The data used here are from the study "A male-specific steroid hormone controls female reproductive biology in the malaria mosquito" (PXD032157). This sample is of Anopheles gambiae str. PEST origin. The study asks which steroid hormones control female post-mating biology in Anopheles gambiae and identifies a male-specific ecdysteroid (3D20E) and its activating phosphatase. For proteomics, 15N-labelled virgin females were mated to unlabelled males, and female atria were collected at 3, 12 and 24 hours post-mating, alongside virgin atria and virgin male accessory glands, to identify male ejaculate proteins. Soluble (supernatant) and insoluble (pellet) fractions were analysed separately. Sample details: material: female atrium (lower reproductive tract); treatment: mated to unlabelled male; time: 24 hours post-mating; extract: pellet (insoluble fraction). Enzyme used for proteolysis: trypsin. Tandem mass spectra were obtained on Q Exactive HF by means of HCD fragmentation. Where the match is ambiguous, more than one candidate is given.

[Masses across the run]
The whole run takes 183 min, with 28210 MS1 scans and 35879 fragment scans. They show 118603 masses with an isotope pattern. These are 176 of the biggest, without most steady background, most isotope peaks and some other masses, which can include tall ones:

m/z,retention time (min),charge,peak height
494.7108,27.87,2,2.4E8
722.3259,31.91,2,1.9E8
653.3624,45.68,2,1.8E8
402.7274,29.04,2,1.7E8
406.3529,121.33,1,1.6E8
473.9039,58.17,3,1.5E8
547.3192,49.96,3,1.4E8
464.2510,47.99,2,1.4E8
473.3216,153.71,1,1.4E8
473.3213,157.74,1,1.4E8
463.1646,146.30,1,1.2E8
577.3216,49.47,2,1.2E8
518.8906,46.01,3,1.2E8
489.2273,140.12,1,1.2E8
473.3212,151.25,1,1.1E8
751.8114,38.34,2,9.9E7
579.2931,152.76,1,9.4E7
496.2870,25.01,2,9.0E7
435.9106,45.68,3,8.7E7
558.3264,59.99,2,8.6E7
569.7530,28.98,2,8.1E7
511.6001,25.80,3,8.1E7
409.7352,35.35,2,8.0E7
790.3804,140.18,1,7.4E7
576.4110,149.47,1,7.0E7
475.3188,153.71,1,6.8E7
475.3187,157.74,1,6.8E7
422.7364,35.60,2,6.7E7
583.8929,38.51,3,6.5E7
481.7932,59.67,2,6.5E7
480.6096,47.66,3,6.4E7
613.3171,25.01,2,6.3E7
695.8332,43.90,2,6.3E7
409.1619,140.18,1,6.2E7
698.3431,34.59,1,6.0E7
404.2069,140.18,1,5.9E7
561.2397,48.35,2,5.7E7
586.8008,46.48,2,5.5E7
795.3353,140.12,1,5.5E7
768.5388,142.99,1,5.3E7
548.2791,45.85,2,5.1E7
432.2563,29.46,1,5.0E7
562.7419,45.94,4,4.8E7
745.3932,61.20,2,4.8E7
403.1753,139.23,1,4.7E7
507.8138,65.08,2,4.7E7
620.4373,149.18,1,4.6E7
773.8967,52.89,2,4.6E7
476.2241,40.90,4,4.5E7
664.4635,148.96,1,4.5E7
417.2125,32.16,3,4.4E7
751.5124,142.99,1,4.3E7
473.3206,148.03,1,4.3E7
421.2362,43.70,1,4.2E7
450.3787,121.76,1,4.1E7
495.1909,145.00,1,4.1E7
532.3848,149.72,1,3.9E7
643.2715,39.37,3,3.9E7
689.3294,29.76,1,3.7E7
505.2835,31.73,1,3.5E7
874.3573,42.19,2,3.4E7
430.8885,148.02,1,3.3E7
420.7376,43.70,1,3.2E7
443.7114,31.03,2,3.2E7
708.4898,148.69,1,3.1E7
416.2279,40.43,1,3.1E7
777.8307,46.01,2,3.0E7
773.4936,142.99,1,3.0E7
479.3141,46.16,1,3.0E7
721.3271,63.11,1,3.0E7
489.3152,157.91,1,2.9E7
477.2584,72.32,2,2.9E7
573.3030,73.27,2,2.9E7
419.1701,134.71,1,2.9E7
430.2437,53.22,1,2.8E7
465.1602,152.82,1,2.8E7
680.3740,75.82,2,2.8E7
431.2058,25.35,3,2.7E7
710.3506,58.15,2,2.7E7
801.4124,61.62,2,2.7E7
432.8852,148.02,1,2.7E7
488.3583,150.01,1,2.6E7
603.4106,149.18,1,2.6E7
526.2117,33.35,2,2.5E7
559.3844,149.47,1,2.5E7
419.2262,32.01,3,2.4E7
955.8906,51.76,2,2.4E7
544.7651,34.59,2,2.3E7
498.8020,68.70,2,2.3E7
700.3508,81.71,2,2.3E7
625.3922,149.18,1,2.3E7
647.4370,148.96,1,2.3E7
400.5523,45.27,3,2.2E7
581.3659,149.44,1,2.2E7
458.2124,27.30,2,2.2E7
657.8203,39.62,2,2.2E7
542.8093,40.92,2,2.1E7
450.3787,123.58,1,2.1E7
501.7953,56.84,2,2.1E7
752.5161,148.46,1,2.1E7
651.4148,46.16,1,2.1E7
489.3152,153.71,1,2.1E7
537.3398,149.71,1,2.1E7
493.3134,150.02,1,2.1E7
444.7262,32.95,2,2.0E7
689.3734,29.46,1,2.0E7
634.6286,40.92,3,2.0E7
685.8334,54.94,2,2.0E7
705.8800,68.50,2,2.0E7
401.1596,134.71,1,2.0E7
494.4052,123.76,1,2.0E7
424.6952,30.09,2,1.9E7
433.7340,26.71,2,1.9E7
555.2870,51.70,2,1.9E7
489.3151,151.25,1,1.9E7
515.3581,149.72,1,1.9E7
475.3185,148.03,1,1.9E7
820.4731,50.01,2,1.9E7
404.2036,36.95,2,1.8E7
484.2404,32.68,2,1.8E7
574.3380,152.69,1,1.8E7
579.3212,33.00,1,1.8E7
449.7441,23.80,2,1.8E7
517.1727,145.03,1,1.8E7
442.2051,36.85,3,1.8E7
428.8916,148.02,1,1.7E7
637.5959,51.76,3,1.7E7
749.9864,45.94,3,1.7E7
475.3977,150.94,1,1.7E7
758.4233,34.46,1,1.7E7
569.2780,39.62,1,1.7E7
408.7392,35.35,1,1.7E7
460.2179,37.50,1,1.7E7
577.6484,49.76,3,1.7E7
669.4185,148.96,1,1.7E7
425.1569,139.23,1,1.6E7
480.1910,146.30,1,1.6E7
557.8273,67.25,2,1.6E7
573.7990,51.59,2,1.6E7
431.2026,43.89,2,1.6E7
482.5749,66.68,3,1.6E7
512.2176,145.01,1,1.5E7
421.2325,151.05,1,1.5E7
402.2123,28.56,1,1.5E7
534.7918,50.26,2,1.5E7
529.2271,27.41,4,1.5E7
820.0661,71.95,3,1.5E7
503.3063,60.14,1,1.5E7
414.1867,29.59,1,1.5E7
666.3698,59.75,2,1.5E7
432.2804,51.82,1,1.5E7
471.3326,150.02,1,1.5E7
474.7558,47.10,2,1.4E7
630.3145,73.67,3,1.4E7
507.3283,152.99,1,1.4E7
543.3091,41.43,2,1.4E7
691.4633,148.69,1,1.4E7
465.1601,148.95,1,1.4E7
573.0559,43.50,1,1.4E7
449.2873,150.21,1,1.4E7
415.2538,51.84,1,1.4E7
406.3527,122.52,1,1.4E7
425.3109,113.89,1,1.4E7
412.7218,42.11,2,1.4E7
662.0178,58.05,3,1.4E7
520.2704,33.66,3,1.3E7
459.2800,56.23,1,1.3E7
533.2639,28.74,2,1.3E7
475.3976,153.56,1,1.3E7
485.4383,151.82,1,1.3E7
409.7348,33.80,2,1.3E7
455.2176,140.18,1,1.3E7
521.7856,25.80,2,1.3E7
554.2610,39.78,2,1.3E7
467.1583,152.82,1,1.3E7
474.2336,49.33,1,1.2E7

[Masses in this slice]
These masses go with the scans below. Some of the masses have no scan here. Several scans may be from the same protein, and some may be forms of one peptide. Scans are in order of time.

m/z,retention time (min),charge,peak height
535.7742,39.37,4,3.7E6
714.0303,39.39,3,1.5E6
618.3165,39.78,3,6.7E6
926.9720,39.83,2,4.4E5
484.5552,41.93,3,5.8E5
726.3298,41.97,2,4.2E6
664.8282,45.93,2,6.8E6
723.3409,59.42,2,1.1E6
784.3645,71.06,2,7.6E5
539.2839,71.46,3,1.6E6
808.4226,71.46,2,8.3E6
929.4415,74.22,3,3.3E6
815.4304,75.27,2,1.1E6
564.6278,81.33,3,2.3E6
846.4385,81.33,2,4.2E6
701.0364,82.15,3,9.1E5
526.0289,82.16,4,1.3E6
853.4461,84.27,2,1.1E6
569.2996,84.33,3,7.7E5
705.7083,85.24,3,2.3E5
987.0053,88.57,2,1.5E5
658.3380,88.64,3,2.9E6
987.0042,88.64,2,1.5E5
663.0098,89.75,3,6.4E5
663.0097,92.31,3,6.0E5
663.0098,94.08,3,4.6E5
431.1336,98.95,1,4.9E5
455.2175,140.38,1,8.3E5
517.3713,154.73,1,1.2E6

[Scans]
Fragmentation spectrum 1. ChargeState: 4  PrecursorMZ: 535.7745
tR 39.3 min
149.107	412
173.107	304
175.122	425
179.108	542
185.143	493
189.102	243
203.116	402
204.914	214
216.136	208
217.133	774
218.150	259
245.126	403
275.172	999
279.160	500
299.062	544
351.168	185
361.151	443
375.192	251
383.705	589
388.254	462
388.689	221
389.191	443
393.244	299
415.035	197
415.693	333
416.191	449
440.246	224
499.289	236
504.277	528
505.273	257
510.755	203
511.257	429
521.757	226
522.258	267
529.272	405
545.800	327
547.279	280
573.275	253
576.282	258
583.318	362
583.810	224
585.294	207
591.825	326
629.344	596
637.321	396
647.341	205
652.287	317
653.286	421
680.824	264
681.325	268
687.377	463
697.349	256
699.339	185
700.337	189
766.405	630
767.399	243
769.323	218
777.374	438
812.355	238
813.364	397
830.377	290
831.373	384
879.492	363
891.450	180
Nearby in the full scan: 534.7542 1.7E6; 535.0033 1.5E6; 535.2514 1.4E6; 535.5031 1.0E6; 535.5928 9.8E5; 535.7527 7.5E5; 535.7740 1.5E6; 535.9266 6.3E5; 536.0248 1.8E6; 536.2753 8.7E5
Best match: MREIVHLQTGQC[Carbamidomethyl]GNQIGAK (99%)
From: Tubulin beta chain (A0A1S4GYS5)
Peak identities: 218.15: y(2) | 275.17: y(3) | 375.19: b(6)-NH3^2 | 383.71: b(6)^2 | 388.25: y(4) | 415.69: y(8)-NH3^2 | 440.25: b(7)^2 | 499.29: y(5)-NH3 | 504.28: b(8)^2 | 545.80: b(9)-H2O^2 | 583.32: b(10)^2 | 629.34: b(5) | 647.34: b(11)^2 | 687.38: y(7) | 766.41: b(6) | 830.38: y(8)-NH3 | 879.49: b(7)

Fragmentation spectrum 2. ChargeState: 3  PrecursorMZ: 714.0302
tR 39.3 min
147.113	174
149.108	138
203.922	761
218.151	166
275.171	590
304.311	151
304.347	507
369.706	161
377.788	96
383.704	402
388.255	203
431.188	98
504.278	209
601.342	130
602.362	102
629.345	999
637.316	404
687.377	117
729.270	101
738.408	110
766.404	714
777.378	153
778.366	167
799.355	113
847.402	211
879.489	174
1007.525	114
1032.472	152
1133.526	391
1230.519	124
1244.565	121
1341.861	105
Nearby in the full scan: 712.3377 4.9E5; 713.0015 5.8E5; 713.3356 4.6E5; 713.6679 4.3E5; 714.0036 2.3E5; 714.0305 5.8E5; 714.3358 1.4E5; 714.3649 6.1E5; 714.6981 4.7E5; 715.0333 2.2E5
The same neutral mass as scan 1, in a different charge state and at about the same time. Shared peaks include scan 1's b(6), b(6)^2, b(7), b(8)^2, y(2), y(3), y(4) and y(7).
Best match: MREIVHLQTGQC[Carbamidomethyl]GNQIGAK (99%)
From: Tubulin beta chain (A0A1S4GYS5)
Peak identities: 147.11: y(1) | 218.15: y(2) | 275.17: y(3) | 383.70: b(6)^2 | 388.26: y(4) | 504.28: b(8)^2 | 629.35: b(5) | 687.38: y(7) | 738.41: a(6) | 766.40: b(6) | 847.40: y(8) | 879.49: b(7) | 1133.53: y(11) | 1244.57: y(12)-NH3

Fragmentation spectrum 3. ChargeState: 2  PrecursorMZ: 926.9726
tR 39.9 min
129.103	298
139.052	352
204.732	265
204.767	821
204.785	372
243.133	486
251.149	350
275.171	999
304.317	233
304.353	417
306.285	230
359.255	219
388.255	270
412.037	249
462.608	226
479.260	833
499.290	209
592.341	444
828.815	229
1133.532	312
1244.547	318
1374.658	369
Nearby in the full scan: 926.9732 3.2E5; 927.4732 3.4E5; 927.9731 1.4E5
Compared with scan 2, the neutral mass is about 287.14 Da lighter. The peaks in common include scan 2's y(3), y(4) and y(11). Shifted by that mass: that scan's b(6) to 479.26 (b(4) here), b(7) to 592.34 (b(5) here).
Best match: EIVHLQTGQC[Carbamidomethyl]GNQIGAK (90%)
From: Tubulin beta chain (A0A1S4GYS5)
Peak identities: 129.10: y(1)-H2O | 243.13: b(2) | 251.15: int(HL) | 275.17: y(3) | 388.26: y(4) | 479.26: b(4) | 499.29: y(5)-NH3 | 592.34: b(5) | 1133.53: y(11) | 1374.66: y(13)

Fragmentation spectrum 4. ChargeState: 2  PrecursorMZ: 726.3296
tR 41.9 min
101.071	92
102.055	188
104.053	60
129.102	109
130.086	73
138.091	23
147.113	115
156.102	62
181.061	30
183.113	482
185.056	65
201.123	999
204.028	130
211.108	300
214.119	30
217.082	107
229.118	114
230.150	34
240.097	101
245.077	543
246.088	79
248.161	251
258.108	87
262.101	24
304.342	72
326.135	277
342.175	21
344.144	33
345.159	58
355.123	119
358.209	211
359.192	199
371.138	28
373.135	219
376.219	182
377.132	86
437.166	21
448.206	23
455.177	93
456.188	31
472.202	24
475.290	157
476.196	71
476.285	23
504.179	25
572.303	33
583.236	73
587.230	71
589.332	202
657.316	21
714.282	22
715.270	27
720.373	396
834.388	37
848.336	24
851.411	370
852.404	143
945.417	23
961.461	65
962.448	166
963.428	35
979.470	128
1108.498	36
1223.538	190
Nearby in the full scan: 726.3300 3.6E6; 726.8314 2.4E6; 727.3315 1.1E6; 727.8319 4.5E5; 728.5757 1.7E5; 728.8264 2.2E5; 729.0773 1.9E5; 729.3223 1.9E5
Best match: EVDEQMMNVQTK (99%)
From: Tubulin beta chain (A0A1S4GYS5)
Peak identities: 101.07: immonium Q | 102.06: a(1) | 104.05: immonium M | 129.10: y(1)-H2O | 130.09: y(1)-NH3 | 147.11: y(1) | 201.12: a(2) | 211.11: b(2)-H2O | 214.12: int(NV) | 217.08: int(DE-CO) | 229.12: b(2) | 230.15: y(2)-H2O | 240.10: int(EQ-H2O) | 245.08: int(DE) | 248.16: y(2) | 258.11: int(EQ) | 326.14: b(3)-H2O | 342.18: int(NVQ) | 344.14: b(3) | 345.16: int(MNV) | 355.12: int(DEQ-H2O) | 358.21: y(3)-H2O | 359.19: y(3)-NH3 | 373.14: int(DEQ) | 376.22: y(3) | 377.13: int(MMN) | 455.18: b(4)-H2O | 472.20: int(VDEQ) | 475.29: y(4) | 476.20: int(MMNV) | 504.18: int(DEQM) | 572.30: y(5)-NH3 | 583.24: b(5)-H2O | 589.33: y(5) | 714.28: b(6)-H2O | 720.37: y(6) | 834.39: y(7)-NH3 | 851.41: y(7) | 961.46: y(8)-H2O | 962.45: y(8)-NH3 | 979.47: y(8) | 1223.54: y(10)

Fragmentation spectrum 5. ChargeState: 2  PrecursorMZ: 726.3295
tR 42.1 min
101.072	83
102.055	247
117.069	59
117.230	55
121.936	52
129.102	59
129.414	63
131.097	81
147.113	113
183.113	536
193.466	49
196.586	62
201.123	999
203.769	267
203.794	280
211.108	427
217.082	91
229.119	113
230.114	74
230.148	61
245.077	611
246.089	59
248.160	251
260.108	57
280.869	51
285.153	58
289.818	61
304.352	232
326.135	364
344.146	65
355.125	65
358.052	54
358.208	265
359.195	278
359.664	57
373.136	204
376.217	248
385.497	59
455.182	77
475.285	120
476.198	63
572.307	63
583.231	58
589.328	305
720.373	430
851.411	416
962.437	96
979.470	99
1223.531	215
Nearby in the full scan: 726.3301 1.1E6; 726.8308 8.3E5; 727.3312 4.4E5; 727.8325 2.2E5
The same precursor as scan 4 and at about the same time. Shared peaks include scan 4's y(2), y(3), y(4), y(5), y(6), y(7), y(8) and y(10).
Best match: EVDEQMMNVQTK (99%)
From: Tubulin beta chain (A0A1S4GYS5)
Peak identities: 101.07: immonium Q | 102.06: a(1) | 129.10: y(1)-H2O | 147.11: y(1) | 201.12: a(2) | 211.11: b(2)-H2O | 217.08: int(DE-CO) | 229.12: b(2) | 230.11: int(QT) | 230.15: y(2)-H2O | 245.08: int(DE) | 246.09: int(MN) | 248.16: y(2) | 260.11: int(QM) | 326.14: b(3)-H2O | 344.15: b(3) | 355.13: int(DEQ-H2O) | 358.21: y(3)-H2O | 359.20: y(3)-NH3 | 373.14: int(DEQ) | 376.22: y(3) | 455.18: b(4)-H2O | 475.29: y(4) | 476.20: int(MMNV) | 572.31: y(5)-NH3 | 583.23: b(5)-H2O | 589.33: y(5) | 720.37: y(6) | 851.41: y(7) | 962.44: y(8)-NH3 | 979.47: y(8) | 1223.53: y(10)

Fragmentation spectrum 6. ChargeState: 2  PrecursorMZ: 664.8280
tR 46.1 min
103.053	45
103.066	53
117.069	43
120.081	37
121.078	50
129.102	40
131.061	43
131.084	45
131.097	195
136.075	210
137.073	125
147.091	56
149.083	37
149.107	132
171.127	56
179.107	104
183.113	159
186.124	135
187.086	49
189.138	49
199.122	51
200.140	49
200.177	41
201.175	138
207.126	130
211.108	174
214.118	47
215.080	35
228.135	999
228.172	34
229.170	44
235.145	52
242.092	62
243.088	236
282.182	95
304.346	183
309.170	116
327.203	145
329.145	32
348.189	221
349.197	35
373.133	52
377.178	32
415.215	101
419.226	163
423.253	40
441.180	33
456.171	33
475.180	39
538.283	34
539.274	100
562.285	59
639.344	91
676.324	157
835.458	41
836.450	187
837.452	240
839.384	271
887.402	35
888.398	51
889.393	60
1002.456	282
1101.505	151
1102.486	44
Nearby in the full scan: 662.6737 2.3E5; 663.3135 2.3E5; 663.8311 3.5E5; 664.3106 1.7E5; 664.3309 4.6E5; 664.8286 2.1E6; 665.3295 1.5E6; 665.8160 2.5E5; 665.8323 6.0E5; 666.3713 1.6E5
Best match: INVYYNE[Methyl]ASGGK (90%)
From: Tubulin beta chain (A0A1S4GYS5)
Peak identities: 129.10: y(1)-H2O | 136.08: immonium Y | 186.12: y(2)-H2O | 200.14: a(2) | 211.11: b(2)-NH3 | 214.12: int(NV) | 228.14: b(2) | 327.20: b(3) | 329.15: int(NE[Methyl]A) | 348.19: y(4) | 419.23: y(5) | 441.18: int(YYN) | 562.29: y(6) | 676.32: y(7) | 839.38: y(8) | 1002.46: y(9)

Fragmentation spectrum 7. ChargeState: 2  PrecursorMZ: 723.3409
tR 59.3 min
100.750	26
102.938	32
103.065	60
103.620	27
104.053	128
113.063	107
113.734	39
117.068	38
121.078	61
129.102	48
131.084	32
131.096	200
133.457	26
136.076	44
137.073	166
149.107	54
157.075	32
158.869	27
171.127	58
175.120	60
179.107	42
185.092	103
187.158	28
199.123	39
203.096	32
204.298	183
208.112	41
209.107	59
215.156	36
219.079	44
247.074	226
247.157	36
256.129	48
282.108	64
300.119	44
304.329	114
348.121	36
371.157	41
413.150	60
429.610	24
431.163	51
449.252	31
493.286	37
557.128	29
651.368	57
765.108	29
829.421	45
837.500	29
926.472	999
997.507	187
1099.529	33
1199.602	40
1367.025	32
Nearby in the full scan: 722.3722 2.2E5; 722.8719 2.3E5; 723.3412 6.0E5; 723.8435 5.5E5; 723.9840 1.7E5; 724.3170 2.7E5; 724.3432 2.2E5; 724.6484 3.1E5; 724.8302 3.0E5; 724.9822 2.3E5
Best match: MDTTAPSYSFGIR (99%)
From: AGAP001620-PA (1281554, Q7PXV7)
Peak identities: 104.05: immonium M | 136.08: immonium Y | 175.12: y(1) | 185.09: int(PS) | 219.08: a(2) | 247.07: b(2) | 256.13: int(APS) | 348.12: b(3) | 431.16: b(4)-H2O | 829.42: y(7) | 926.47: y(8) | 997.51: y(9) | 1199.60: y(11)

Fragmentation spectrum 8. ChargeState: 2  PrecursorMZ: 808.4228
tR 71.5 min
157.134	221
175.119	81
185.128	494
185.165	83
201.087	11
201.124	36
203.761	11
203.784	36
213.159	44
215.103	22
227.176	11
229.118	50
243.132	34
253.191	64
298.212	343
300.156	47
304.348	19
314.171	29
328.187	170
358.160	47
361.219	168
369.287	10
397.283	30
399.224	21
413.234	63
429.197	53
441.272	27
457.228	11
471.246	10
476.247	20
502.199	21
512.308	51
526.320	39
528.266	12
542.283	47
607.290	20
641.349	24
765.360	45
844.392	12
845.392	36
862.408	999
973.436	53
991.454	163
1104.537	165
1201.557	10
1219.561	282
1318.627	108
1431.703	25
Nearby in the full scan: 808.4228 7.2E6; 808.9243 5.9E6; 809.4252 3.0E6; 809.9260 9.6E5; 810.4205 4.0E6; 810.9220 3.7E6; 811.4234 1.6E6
Best match: AILVDLEPGTMDSVR (99%)
From: Tubulin beta chain (A0A1S4GYS5)
Peak identities: 157.13: a(2) | 175.12: y(1) | 185.13: b(2) | 185.17: int(LV-CO) | 201.12: int(DL-CO) | 213.16: int(LV) | 215.10: int(VD) | 227.18: int(IL) | 229.12: int(DL) | 243.13: int(LE) | 298.21: b(3) | 328.19: int(LVD) | 358.16: int(DLE) | 361.22: y(3) | 369.29: a(4) | 397.28: b(4) | 441.27: int(ILVD) | 457.23: int(VDLE) | 476.25: y(4) | 502.20: int(PGTMD) | 512.31: b(5) | 607.29: y(5) | 765.36: y(7) | 844.39: y(8)-H2O | 862.41: y(8) | 973.44: y(9)-H2O | 991.45: y(9) | 1104.54: y(10) | 1201.56: y(11)-H2O | 1219.56: y(11) | 1318.63: y(12) | 1431.70: y(13)

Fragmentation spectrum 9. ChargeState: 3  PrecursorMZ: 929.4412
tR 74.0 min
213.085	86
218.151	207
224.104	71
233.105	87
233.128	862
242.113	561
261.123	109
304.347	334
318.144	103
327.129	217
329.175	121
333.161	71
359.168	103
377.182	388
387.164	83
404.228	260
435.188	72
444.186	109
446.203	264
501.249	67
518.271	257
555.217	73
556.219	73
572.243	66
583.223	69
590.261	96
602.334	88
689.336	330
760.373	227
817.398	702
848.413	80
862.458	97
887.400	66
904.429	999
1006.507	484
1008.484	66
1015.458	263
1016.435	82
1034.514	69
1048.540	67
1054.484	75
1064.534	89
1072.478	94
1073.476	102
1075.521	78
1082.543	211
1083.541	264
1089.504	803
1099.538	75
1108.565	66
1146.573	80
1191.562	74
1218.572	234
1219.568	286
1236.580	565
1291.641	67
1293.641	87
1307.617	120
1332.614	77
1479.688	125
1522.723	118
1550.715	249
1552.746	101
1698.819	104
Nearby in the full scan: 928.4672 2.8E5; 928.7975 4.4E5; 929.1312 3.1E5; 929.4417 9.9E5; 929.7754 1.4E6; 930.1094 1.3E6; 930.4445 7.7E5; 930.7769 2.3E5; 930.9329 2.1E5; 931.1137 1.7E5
Best match: SGPYGQLFRPDNFAFGQSGAGNNWAK (99%)
From: Tubulin beta chain (A0A1S4GYS5)
Peak identities: 213.09: int(PD) | 218.15: y(2) | 224.10: b(3)-H2O | 233.13: int(PY-CO) | 242.11: b(3) | 261.12: int(PY) | 318.14: int(GPY) | 327.13: int(PDN) | 387.16: b(4)-H2O | 404.23: y(3) | 444.19: b(5)-H2O | 446.20: int(PYGQ) | 501.25: y(4)-NH3 | 518.27: y(4) | 572.24: b(6)-H2O | 590.26: b(6) | 689.34: y(6) | 760.37: y(7) | 817.40: y(8) | 887.40: y(9)-NH3 | 904.43: y(9) | 1006.51: b(9) | 1015.46: y(10)-NH3 | 1072.48: y(11)-NH3 | 1073.48: y(11)-NH3 iso1 | 1089.50: y(11) | 1191.56: y(22)^2 | 1218.57: b(11) | 1219.57: y(12)-NH3 | 1236.58: y(12) | 1307.62: y(13) | 1332.61: b(12) | 1479.69: b(13) | 1550.72: b(14)

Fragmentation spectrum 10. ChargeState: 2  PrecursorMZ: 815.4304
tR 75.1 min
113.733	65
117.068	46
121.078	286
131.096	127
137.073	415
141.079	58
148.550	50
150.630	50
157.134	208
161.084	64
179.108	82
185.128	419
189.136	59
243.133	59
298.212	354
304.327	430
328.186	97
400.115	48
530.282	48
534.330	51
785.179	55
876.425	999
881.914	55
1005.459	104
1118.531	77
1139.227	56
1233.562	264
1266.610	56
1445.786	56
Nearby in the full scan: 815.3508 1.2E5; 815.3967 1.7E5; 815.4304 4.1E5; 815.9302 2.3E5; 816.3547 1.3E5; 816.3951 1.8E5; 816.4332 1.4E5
Against scan 8, this peptide measures about 14.02 Da heavier. Recurring here: scan 8's b(2) and b(3). Shifted by that mass: scan 8's y(1) to 189.14, y(8) to 876.43, y(9) to 1005.46, y(10) to 1118.53, y(11) to 1233.56.
Best match: AILVDLEPGTMDSVR[Methyl] (50%); else AILVDLEPGTMD[Methyl]SVR (35%)
The site of the modification is ambiguous.
From: Tubulin beta chain (A0A1S4GYS5)
Peak identities (best match): 157.13: a(2) | 185.13: b(2) | 189.14: y(1) | 243.13: int(LE) | 298.21: b(3) | 328.19: int(LVD) | 876.43: y(8) | 1005.46: y(9) | 1118.53: y(10) | 1233.56: y(11)

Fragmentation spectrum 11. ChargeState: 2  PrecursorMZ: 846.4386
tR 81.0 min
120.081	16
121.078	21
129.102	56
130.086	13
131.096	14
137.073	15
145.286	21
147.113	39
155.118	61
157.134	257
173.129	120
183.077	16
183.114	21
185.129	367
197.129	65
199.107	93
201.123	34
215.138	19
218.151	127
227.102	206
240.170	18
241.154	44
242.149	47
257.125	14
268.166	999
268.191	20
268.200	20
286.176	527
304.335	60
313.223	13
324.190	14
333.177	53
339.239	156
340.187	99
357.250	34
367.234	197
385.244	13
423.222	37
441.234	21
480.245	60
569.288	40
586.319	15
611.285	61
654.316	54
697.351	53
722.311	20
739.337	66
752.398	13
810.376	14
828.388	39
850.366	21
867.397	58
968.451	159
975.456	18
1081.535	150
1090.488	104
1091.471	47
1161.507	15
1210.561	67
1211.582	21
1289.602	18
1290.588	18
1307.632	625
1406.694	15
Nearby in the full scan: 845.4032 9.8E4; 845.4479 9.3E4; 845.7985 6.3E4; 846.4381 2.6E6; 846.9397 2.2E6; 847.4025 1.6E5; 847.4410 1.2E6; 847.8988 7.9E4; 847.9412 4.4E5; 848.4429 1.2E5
Best match: ALTVPELTQQMFDAK (99%)
From: Tubulin beta chain (A0A1S4GYS5)
Peak identities: 120.08: immonium F | 129.10: y(1)-H2O | 130.09: y(1)-NH3 | 147.11: y(1) | 157.13: a(2) | 185.13: b(2) | 197.13: int(VP) | 199.11: int(PE-CO) | 201.12: y(2)-NH3 | 215.14: int(LT) | 218.15: y(2) | 227.10: int(PE) | 257.13: int(QQ) | 268.17: b(3)-H2O | 286.18: b(3) | 333.18: y(3) | 340.19: int(PEL) | 357.25: a(4) | 367.23: b(4)-H2O | 385.24: b(4) | 441.23: int(PELT) | 480.25: y(4) | 611.29: y(5) | 654.32: y(11)^2 | 697.35: int(PELTQQ) | 722.31: y(6)-NH3 | 739.34: y(6) | 867.40: y(7) | 968.45: y(8) | 1081.54: y(9) | 1307.63: y(11) | 1406.69: y(12)

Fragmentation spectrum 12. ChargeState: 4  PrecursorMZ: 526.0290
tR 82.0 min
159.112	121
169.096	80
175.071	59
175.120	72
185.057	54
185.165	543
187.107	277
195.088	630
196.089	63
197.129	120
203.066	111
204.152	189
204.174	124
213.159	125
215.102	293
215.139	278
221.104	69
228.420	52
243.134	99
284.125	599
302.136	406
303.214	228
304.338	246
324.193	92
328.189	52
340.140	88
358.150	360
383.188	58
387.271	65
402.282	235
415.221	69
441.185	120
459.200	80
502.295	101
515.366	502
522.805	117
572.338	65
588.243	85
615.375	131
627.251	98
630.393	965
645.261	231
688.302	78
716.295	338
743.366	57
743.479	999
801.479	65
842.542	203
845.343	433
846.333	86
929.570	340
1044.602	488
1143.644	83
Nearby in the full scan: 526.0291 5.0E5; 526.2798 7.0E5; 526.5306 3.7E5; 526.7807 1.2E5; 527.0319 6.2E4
Best match: GHYTEGAELVDSVLDIVRK (99%)
From: Tubulin beta chain (A0A1S4GYS5)
Peak identities: 159.11: int(SV-CO) | 169.10: int(SV-H2O) | 175.07: int(DS-CO) | 185.06: int(DS-H2O) | 185.17: int(LV-CO) | 187.11: int(SV) | 195.09: b(2) | 196.09: b(2) iso1 | 203.07: int(DS) | 213.16: int(LV) | 215.10: int(VD) | 215.14: int(EL-CO) | 243.13: int(EL) | 284.13: int(VDS-H2O) | 302.14: int(VDS) | 303.21: y(2) | 328.19: int(LVD) | 340.14: b(3)-H2O | 358.15: b(3) | 402.28: y(3) | 415.22: int(LVDS) | 441.19: b(4)-H2O | 459.20: b(4) | 515.37: y(4) | 522.81: y(9)^2 | 572.34: y(10)^2 | 588.24: b(5) | 627.25: b(6)-H2O | 630.39: y(5) | 645.26: b(6) | 688.30: a(7) | 716.30: b(7) | 743.48: y(6) | 842.54: y(7) | 845.34: b(8) | 929.57: y(8) | 1044.60: y(9)

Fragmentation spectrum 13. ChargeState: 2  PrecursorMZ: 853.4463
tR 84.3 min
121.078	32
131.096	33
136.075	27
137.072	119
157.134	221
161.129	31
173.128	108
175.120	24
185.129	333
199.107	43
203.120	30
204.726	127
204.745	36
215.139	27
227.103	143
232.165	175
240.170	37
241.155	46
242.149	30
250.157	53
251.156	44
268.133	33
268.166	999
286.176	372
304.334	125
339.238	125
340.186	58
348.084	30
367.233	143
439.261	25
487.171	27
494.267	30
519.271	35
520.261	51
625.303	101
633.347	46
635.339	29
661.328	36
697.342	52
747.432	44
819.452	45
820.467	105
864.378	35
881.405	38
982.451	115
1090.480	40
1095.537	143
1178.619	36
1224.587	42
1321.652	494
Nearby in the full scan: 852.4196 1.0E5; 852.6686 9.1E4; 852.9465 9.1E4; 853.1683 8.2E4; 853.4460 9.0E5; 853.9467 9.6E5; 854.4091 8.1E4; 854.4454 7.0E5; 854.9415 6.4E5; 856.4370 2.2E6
Best match: unassigned

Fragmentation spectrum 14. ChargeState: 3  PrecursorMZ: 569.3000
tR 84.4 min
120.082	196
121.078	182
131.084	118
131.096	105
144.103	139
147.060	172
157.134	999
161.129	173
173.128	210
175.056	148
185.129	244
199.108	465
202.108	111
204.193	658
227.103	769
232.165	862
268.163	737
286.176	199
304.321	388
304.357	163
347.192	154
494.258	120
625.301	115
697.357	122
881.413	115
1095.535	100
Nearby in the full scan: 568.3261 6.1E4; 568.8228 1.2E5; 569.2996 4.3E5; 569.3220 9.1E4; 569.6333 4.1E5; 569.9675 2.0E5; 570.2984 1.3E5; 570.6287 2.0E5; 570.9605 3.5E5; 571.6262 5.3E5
Best match: unidentified

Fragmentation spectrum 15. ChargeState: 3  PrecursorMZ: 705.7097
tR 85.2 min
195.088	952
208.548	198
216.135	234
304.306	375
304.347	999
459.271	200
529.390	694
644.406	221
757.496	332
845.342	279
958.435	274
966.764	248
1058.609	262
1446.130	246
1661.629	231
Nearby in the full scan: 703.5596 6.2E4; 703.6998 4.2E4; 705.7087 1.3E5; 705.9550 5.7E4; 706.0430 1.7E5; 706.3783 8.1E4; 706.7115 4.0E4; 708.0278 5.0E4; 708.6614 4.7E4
Best match: GHYTEGAELVDSVLDIVR[Methyl]K (35%)
From: Tubulin beta chain (A0A1S4GYS5), if the peptide is right
Peak identities: 195.09: b(2) | 529.39: y(4) | 644.41: y(5) | 757.50: y(6) | 845.34: b(8) | 958.44: b(9) | 1058.61: y(9)

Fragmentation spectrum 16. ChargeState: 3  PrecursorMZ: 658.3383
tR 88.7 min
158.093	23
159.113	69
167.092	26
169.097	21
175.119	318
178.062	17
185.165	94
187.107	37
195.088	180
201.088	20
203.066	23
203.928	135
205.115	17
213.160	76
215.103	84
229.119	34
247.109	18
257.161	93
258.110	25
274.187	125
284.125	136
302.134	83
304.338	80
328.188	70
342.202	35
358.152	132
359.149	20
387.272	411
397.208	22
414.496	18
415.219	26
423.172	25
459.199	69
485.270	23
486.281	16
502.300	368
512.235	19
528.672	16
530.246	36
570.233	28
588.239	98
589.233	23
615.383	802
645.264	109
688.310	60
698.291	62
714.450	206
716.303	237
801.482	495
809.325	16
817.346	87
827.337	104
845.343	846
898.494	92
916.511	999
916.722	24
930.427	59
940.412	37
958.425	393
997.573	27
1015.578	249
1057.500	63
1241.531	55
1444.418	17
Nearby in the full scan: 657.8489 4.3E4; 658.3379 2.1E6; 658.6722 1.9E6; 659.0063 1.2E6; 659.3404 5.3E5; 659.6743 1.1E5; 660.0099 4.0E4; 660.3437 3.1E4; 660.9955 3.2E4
Against scan 12, the neutral mass is about 128.09 Da lighter. The peaks in common include that scan's b(2), b(3), b(4), b(5), b(6), b(7) and b(8). Moved by the same mass: that scan's y(2) to 175.12 (y(1) here), y(3) to 274.19 (y(2) here), y(4) to 387.27 (y(3) here), y(5) to 502.30 (y(4) here), y(6) to 615.38 (y(5) here).
Best match: GHYTEGAELVDSVLDIVR (99%)
From: Tubulin beta chain (A0A1S4GYS5)
Peak identities: 158.09: y(1)-NH3 | 159.11: int(SV-CO) | 167.09: a(2) | 169.10: int(SV-H2O) | 175.12: y(1) | 185.17: int(LV-CO) | 187.11: int(SV) | 195.09: b(2) | 201.09: int(AE) | 203.07: int(DS) | 213.16: int(LV) | 215.10: int(VD) | 229.12: int(LD) | 257.16: y(2)-NH3 | 258.11: int(EGA) | 274.19: y(2) | 284.13: int(VDS-H2O) | 302.13: int(VDS) | 328.19: int(LVD) | 342.20: int(ELV) | 358.15: b(3) | 387.27: y(3) | 415.22: int(LVDS) | 423.17: b(8)^2 | 459.20: b(4) | 485.27: y(4)-NH3 | 502.30: y(4) | 570.23: b(5)-H2O | 588.24: b(5) | 615.38: y(5) | 645.26: b(6) | 698.29: b(7)-H2O | 714.45: y(6) | 716.30: b(7) | 801.48: y(7) | 817.35: a(8) | 827.34: b(8)-H2O | 845.34: b(8) | 898.49: y(8)-H2O | 916.51: y(8) | 930.43: a(9) | 940.41: b(9)-H2O | 958.43: b(9) | 997.57: y(9)-H2O | 1015.58: y(9) | 1057.50: b(10)

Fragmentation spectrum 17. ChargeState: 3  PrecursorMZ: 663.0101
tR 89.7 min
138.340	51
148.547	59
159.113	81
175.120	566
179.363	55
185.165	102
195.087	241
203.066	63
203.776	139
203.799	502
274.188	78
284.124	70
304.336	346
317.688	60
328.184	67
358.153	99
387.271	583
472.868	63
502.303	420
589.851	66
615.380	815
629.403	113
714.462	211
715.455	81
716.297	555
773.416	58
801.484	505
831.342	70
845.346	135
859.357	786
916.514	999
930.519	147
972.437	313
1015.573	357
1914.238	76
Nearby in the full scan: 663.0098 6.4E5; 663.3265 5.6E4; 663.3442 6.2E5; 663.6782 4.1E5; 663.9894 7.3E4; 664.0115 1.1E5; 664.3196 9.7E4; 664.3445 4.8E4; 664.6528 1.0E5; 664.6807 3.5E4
Best match: no confident match

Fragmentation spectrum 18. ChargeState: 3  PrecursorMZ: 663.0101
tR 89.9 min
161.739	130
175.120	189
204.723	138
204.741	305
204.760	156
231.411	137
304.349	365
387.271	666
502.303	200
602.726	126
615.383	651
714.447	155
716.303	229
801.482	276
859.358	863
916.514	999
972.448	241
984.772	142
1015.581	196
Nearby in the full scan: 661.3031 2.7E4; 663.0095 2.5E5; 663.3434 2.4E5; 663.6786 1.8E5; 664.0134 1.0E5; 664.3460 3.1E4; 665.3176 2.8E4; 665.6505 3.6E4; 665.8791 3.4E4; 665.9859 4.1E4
Best match: GHYTEGAE[Methyl]LVDSVLD[Methyl]VVR (60%); else GHYTEGAE[Methyl]LVDSVLDVVR[Methyl] (25%)
The site of the modification is ambiguous.
From: a variant or close relative of Tubulin beta chain (A0A1S4GYS5), if the peptide is right
Peak identities (best match): 175.12: y(1) | 502.30: y(4) | 615.38: y(5) | 714.45: y(6) | 716.30: b(7) | 801.48: y(7) | 859.36: b(8) | 916.51: y(8) | 972.45: b(9) | 1015.58: y(9)

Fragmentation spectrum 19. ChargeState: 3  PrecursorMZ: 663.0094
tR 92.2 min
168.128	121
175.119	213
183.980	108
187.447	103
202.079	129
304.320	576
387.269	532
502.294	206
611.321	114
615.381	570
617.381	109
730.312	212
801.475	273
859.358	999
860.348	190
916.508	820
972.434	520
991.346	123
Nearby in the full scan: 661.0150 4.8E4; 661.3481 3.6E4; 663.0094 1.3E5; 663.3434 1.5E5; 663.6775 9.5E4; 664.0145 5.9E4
Compared with scan 16, this peptide measures about 14.01 Da heavier. Shared peaks include that scan's y(1), y(3), y(4), y(5), y(7) and y(8). Shifted by that mass: that scan's b(7) to 730.31, b(8) to 859.36, b(9) to 972.43.
Best match: GHYTE[Methyl]GAELVDSVLDIVR (75%)
From: Tubulin beta chain (A0A1S4GYS5), if the peptide is right
Peak identities: 175.12: y(1) | 387.27: y(3) | 502.29: y(4) | 615.38: y(5) | 730.31: b(7) | 801.48: y(7) | 859.36: b(8) | 916.51: y(8) | 972.43: b(9)

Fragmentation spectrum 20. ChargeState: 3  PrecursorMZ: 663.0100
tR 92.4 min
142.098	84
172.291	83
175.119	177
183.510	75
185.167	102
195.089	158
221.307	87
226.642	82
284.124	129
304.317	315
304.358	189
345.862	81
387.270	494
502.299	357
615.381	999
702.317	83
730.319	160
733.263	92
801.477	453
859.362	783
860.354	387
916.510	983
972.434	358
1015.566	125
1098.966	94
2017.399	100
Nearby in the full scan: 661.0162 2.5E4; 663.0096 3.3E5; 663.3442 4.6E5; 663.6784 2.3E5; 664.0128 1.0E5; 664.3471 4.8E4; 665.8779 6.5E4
Relative to scan 16, the neutral mass is about 14.02 Da heavier. Shared peaks include that scan's b(2), y(1), y(3), y(4), y(5), y(7), y(8) and y(9). Shifted by that mass: that scan's b(7) to 730.32, b(8) to 859.36, b(9) to 972.43.
Best match: GHYTE[Methyl]GAELVDSVLDIVR (80%)
From: Tubulin beta chain (A0A1S4GYS5), if the peptide is right
Peak identities: 175.12: y(1) | 195.09: b(2) | 387.27: y(3) | 502.30: y(4) | 615.38: y(5) | 702.32: a(7) | 730.32: b(7) | 801.48: y(7) | 859.36: b(8) | 916.51: y(8) | 972.43: b(9) | 1015.57: y(9)

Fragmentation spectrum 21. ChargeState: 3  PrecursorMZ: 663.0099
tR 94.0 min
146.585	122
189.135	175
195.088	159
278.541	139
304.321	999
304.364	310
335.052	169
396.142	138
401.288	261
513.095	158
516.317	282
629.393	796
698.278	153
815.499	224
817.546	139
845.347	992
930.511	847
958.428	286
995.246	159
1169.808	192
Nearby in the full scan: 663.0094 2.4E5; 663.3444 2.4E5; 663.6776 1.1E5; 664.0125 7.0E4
Against scan 16, this peptide measures about 14.01 Da heavier. Shared peaks include that scan's b(2), b(8) and b(9). Shifted by that mass: that scan's y(1) to 189.14, y(3) to 401.29, y(4) to 516.32, y(5) to 629.39, y(7) to 815.50.
Best match: GHYTEGAELVDSVLDIVR[Methyl] (90%)
From: Tubulin beta chain (A0A1S4GYS5)
Peak identities: 189.14: y(1) | 195.09: b(2) | 401.29: y(3) | 516.32: y(4) | 629.39: y(5) | 815.50: y(7) | 845.35: b(8) | 958.43: b(9)

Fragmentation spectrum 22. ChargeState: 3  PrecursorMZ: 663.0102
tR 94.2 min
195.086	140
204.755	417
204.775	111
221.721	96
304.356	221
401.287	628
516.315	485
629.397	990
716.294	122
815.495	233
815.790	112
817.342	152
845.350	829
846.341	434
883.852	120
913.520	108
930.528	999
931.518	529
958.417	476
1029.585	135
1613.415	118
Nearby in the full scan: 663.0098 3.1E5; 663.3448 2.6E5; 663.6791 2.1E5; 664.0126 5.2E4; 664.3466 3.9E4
Same precursor as scan 21 and at about the same time. Shared peaks include that scan's b(2), b(8), b(9), y(3), y(4), y(5) and y(7).
Best match: GHYTEGAELVDSVLDIVR[Methyl] (65%); else GHYTEGAELVDSVLD[Methyl]IVR (20%)
The site of the modification is ambiguous.
From: Tubulin beta chain (A0A1S4GYS5)
Peak identities (best match): 195.09: b(2) | 401.29: y(3) | 516.32: y(4) | 629.40: y(5) | 716.29: b(7) | 815.50: y(7) | 817.34: a(8) | 845.35: b(8) | 930.53: y(8) | 958.42: b(9) | 1029.59: y(9)

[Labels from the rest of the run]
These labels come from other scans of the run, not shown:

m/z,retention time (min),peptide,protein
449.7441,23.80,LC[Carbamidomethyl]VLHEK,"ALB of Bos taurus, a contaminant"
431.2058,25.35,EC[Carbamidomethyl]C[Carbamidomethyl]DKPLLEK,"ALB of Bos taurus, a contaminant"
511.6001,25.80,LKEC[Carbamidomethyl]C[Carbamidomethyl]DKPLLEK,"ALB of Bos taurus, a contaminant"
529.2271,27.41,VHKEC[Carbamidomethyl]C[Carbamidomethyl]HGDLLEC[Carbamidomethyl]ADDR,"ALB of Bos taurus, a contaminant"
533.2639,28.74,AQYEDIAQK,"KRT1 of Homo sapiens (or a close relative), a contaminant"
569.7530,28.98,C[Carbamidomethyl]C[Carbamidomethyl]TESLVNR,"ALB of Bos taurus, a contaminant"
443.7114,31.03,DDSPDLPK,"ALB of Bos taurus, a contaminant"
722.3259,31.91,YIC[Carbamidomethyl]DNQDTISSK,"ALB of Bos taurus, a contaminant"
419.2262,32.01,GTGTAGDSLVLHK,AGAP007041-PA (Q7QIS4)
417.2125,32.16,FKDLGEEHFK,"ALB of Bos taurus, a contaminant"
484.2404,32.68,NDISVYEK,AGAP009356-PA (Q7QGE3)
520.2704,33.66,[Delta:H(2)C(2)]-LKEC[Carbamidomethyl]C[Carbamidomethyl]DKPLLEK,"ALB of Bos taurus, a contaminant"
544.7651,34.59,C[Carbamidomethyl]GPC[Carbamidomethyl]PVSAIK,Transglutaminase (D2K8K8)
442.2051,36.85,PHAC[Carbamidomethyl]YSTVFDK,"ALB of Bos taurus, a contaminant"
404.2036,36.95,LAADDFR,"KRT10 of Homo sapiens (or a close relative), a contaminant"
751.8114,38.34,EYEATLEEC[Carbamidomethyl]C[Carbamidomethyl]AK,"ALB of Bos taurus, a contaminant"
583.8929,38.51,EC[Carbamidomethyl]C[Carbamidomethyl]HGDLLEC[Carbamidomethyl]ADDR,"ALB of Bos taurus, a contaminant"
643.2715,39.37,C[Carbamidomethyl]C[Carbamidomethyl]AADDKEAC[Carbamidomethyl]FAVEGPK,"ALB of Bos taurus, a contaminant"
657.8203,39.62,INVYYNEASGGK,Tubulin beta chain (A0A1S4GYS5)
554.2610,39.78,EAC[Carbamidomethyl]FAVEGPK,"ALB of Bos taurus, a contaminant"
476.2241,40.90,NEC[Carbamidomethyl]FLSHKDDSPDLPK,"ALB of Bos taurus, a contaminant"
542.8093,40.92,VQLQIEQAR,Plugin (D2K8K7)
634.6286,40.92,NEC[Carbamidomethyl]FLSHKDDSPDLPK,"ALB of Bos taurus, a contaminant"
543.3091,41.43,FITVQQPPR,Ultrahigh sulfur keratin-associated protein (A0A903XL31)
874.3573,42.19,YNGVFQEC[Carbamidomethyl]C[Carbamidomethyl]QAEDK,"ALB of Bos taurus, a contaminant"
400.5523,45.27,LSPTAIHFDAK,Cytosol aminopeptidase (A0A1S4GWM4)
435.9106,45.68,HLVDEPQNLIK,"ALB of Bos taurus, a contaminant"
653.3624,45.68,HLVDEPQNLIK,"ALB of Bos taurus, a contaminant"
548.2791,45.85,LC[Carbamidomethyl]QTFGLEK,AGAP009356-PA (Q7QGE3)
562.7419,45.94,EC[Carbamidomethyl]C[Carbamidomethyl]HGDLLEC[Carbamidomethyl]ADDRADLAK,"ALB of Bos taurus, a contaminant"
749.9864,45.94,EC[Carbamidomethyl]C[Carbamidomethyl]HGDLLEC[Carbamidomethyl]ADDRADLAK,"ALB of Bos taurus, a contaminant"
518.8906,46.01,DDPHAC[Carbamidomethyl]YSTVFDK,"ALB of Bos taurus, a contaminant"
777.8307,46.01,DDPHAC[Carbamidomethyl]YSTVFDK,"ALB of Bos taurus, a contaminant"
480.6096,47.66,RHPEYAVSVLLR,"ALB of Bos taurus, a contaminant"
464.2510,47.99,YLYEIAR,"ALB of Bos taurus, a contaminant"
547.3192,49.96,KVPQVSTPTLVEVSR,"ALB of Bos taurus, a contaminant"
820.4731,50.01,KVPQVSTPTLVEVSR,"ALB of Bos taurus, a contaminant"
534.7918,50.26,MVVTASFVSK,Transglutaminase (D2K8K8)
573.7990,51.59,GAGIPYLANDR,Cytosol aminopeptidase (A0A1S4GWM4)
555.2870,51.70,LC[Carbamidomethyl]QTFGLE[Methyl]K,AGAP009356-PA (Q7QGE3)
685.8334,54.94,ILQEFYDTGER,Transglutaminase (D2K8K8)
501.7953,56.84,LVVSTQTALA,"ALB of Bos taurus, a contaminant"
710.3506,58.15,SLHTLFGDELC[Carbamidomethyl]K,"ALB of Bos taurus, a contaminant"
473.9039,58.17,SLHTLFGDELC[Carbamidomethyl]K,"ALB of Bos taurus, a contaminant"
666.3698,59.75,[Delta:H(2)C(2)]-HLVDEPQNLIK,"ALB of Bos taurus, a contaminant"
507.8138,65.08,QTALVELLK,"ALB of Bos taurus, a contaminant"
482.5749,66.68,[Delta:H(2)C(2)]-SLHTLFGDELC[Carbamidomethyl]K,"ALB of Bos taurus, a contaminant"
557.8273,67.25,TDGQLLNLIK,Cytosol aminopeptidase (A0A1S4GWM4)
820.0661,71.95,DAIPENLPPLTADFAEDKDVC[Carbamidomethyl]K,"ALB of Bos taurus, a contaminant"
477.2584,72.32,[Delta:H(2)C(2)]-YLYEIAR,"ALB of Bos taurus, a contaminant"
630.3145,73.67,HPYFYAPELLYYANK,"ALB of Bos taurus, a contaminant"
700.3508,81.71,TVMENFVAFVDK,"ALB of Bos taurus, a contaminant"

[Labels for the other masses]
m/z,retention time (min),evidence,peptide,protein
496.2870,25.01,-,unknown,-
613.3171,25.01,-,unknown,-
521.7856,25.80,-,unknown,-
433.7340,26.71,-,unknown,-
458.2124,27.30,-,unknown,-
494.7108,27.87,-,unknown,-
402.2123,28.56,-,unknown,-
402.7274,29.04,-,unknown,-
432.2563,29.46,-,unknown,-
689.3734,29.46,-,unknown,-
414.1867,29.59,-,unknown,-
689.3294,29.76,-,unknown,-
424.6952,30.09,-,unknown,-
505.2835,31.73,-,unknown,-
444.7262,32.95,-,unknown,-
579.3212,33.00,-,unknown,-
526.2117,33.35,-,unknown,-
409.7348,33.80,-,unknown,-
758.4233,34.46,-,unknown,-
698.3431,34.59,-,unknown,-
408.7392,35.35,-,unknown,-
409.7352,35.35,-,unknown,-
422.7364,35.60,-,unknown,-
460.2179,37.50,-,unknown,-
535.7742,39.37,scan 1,MREIVHLQTGQC[Carbamidomethyl]GNQIGAK,Tubulin beta chain (A0A1S4GYS5)
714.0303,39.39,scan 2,MREIVHLQTGQC[Carbamidomethyl]GNQIGAK,Tubulin beta chain (A0A1S4GYS5)
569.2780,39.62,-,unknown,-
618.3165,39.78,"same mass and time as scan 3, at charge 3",EIVHLQTGQC[Carbamidomethyl]GNQIGAK,Tubulin beta chain (A0A1S4GYS5)
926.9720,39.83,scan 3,EIVHLQTGQC[Carbamidomethyl]GNQIGAK,Tubulin beta chain (A0A1S4GYS5)
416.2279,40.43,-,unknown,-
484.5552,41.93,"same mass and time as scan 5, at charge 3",EVDEQMMNVQTK,Tubulin beta chain (A0A1S4GYS5)
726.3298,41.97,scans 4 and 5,EVDEQMMNVQTK,Tubulin beta chain (A0A1S4GYS5)
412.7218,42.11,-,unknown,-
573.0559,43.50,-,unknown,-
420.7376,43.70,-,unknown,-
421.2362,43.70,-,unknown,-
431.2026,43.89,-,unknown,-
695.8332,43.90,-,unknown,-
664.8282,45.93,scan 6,INVYYNE[Methyl]ASGGK,Tubulin beta chain (A0A1S4GYS5)
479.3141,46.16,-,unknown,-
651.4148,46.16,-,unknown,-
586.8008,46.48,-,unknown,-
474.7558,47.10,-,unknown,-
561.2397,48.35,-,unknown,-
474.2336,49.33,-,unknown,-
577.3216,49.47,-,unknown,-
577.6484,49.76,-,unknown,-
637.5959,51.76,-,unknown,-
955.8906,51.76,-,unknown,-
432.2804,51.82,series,"probably an ethoxylated polymer, one of a series 44.026 Da apart in neutral mass",-
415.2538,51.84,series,"probably an ethoxylated polymer, one of a series 44.026 Da apart in neutral mass",-
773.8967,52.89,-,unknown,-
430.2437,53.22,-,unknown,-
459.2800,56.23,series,"probably an ethoxylated polymer, one of a series 44.026 Da apart in neutral mass",-
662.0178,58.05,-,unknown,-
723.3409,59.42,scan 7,MDTTAPSYSFGIR,AGAP001620-PA (Q7PXV7)
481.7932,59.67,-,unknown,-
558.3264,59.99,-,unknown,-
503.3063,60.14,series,"probably an ethoxylated polymer, one of a series 44.026 Da apart in neutral mass",-
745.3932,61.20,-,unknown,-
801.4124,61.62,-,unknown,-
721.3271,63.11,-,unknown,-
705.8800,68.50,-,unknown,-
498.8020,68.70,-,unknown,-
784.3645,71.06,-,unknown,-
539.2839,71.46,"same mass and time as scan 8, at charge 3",AILVDLEPGTMDSVR,Tubulin beta chain (A0A1S4GYS5)
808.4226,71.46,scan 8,AILVDLEPGTMDSVR,Tubulin beta chain (A0A1S4GYS5)
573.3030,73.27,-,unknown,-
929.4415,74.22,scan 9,SGPYGQLFRPDNFAFGQSGAGNNWAK,Tubulin beta chain (A0A1S4GYS5)
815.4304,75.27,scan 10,AILVDLEPGTMDSVR[Methyl] (site uncertain),Tubulin beta chain (A0A1S4GYS5)
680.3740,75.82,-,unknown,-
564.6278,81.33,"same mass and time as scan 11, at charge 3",ALTVPELTQQMFDAK,Tubulin beta chain (A0A1S4GYS5)
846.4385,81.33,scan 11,ALTVPELTQQMFDAK,Tubulin beta chain (A0A1S4GYS5)
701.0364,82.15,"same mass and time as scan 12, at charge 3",GHYTEGAELVDSVLDIVRK,Tubulin beta chain (A0A1S4GYS5)
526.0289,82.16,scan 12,GHYTEGAELVDSVLDIVRK,Tubulin beta chain (A0A1S4GYS5)
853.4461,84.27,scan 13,unknown,-
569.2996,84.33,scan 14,unknown,-
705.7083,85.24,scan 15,GHYTEGAELVDSVLDIVR[Methyl]K (only a guess),"Tubulin beta chain (A0A1S4GYS5), if the peptide is right"
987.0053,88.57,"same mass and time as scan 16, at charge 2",GHYTEGAELVDSVLDIVR,Tubulin beta chain (A0A1S4GYS5)
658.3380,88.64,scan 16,GHYTEGAELVDSVLDIVR,Tubulin beta chain (A0A1S4GYS5)
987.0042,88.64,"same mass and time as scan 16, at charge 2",GHYTEGAELVDSVLDIVR,Tubulin beta chain (A0A1S4GYS5)
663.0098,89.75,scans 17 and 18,GHYTEGAE[Methyl]LVDSVLD[Methyl]VVR (uncertain),"a variant or close relative of Tubulin beta chain (A0A1S4GYS5), if the peptide is right"
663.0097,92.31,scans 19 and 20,GHYTE[Methyl]GAELVDSVLDIVR (uncertain),"Tubulin beta chain (A0A1S4GYS5), if the peptide is right"
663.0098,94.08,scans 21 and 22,GHYTEGAELVDSVLDIVR[Methyl],Tubulin beta chain (A0A1S4GYS5)
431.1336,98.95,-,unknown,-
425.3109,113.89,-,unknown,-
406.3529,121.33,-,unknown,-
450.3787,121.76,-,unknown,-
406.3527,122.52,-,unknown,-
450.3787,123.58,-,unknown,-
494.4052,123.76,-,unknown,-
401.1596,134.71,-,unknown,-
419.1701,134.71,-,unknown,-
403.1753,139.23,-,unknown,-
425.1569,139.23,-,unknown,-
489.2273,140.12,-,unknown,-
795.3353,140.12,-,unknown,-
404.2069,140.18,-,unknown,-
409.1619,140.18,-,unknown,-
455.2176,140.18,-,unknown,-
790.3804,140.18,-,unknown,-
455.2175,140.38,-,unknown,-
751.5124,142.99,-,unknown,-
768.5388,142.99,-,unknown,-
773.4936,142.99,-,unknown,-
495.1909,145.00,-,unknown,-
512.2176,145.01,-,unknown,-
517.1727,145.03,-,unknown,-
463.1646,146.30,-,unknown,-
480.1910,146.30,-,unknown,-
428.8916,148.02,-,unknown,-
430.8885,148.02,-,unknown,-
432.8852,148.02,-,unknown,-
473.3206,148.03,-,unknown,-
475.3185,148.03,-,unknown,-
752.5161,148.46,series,"probably an ethoxylated polymer, one of a series 44.026 Da apart in neutral mass",-
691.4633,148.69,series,"probably an ethoxylated polymer, one of a series 44.026 Da apart in neutral mass",-
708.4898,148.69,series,"probably an ethoxylated polymer, one of a series 44.026 Da apart in neutral mass",-
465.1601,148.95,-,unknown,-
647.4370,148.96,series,"probably an ethoxylated polymer, one of a series 44.026 Da apart in neutral mass",-
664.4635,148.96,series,"probably an ethoxylated polymer, one of a series 44.026 Da apart in neutral mass",-
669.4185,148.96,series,"probably an ethoxylated polymer, one of a series 44.026 Da apart in neutral mass",-
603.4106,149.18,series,"probably an ethoxylated polymer, one of a series 44.026 Da apart in neutral mass",-
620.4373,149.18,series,"probably an ethoxylated polymer, one of a series 44.026 Da apart in neutral mass",-
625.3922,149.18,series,"probably an ethoxylated polymer, one of a series 44.026 Da apart in neutral mass",-
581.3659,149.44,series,"probably an ethoxylated polymer, one of a series 44.026 Da apart in neutral mass",-
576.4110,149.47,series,"probably an ethoxylated polymer, one of a series 44.026 Da apart in neutral mass",-
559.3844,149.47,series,"probably an ethoxylated polymer, one of a series 44.026 Da apart in neutral mass",-
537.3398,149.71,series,"probably an ethoxylated polymer, one of a series 44.026 Da apart in neutral mass",-
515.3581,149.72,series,"probably an ethoxylated polymer, one of a series 44.026 Da apart in neutral mass",-
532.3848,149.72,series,"probably an ethoxylated polymer, one of a series 44.026 Da apart in neutral mass",-
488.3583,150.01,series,"probably an ethoxylated polymer, one of a series 44.026 Da apart in neutral mass",-
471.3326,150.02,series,"probably an ethoxylated polymer, one of a series 44.026 Da apart in neutral mass",-
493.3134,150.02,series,"probably an ethoxylated polymer, one of a series 44.026 Da apart in neutral mass",-
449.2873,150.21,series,"probably an ethoxylated polymer, one of a series 44.026 Da apart in neutral mass",-
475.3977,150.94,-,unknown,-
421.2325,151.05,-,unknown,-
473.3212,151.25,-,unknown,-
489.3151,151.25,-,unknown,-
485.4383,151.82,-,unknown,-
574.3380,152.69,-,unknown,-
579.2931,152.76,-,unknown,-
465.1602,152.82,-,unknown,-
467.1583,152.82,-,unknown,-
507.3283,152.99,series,"probably an ethoxylated polymer, one of a series 44.026 Da apart in neutral mass",-
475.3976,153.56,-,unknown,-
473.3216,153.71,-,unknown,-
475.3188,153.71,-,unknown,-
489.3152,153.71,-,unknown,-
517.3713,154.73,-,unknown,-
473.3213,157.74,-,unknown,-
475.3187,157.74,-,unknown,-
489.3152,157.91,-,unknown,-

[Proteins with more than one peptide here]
- Scans 1, 2, 3, 4, 5, 6, 8, 9, 10, 11, 12, 16, 21 and 22: 9 peptides of Tubulin beta chain (A0A1S4GYS5). These scans cover residues 1-19, 48-59, 64-123, 284-298 and 326-337 of its 446 residues. Scans 15, 18, 19 and 20 may belong here too.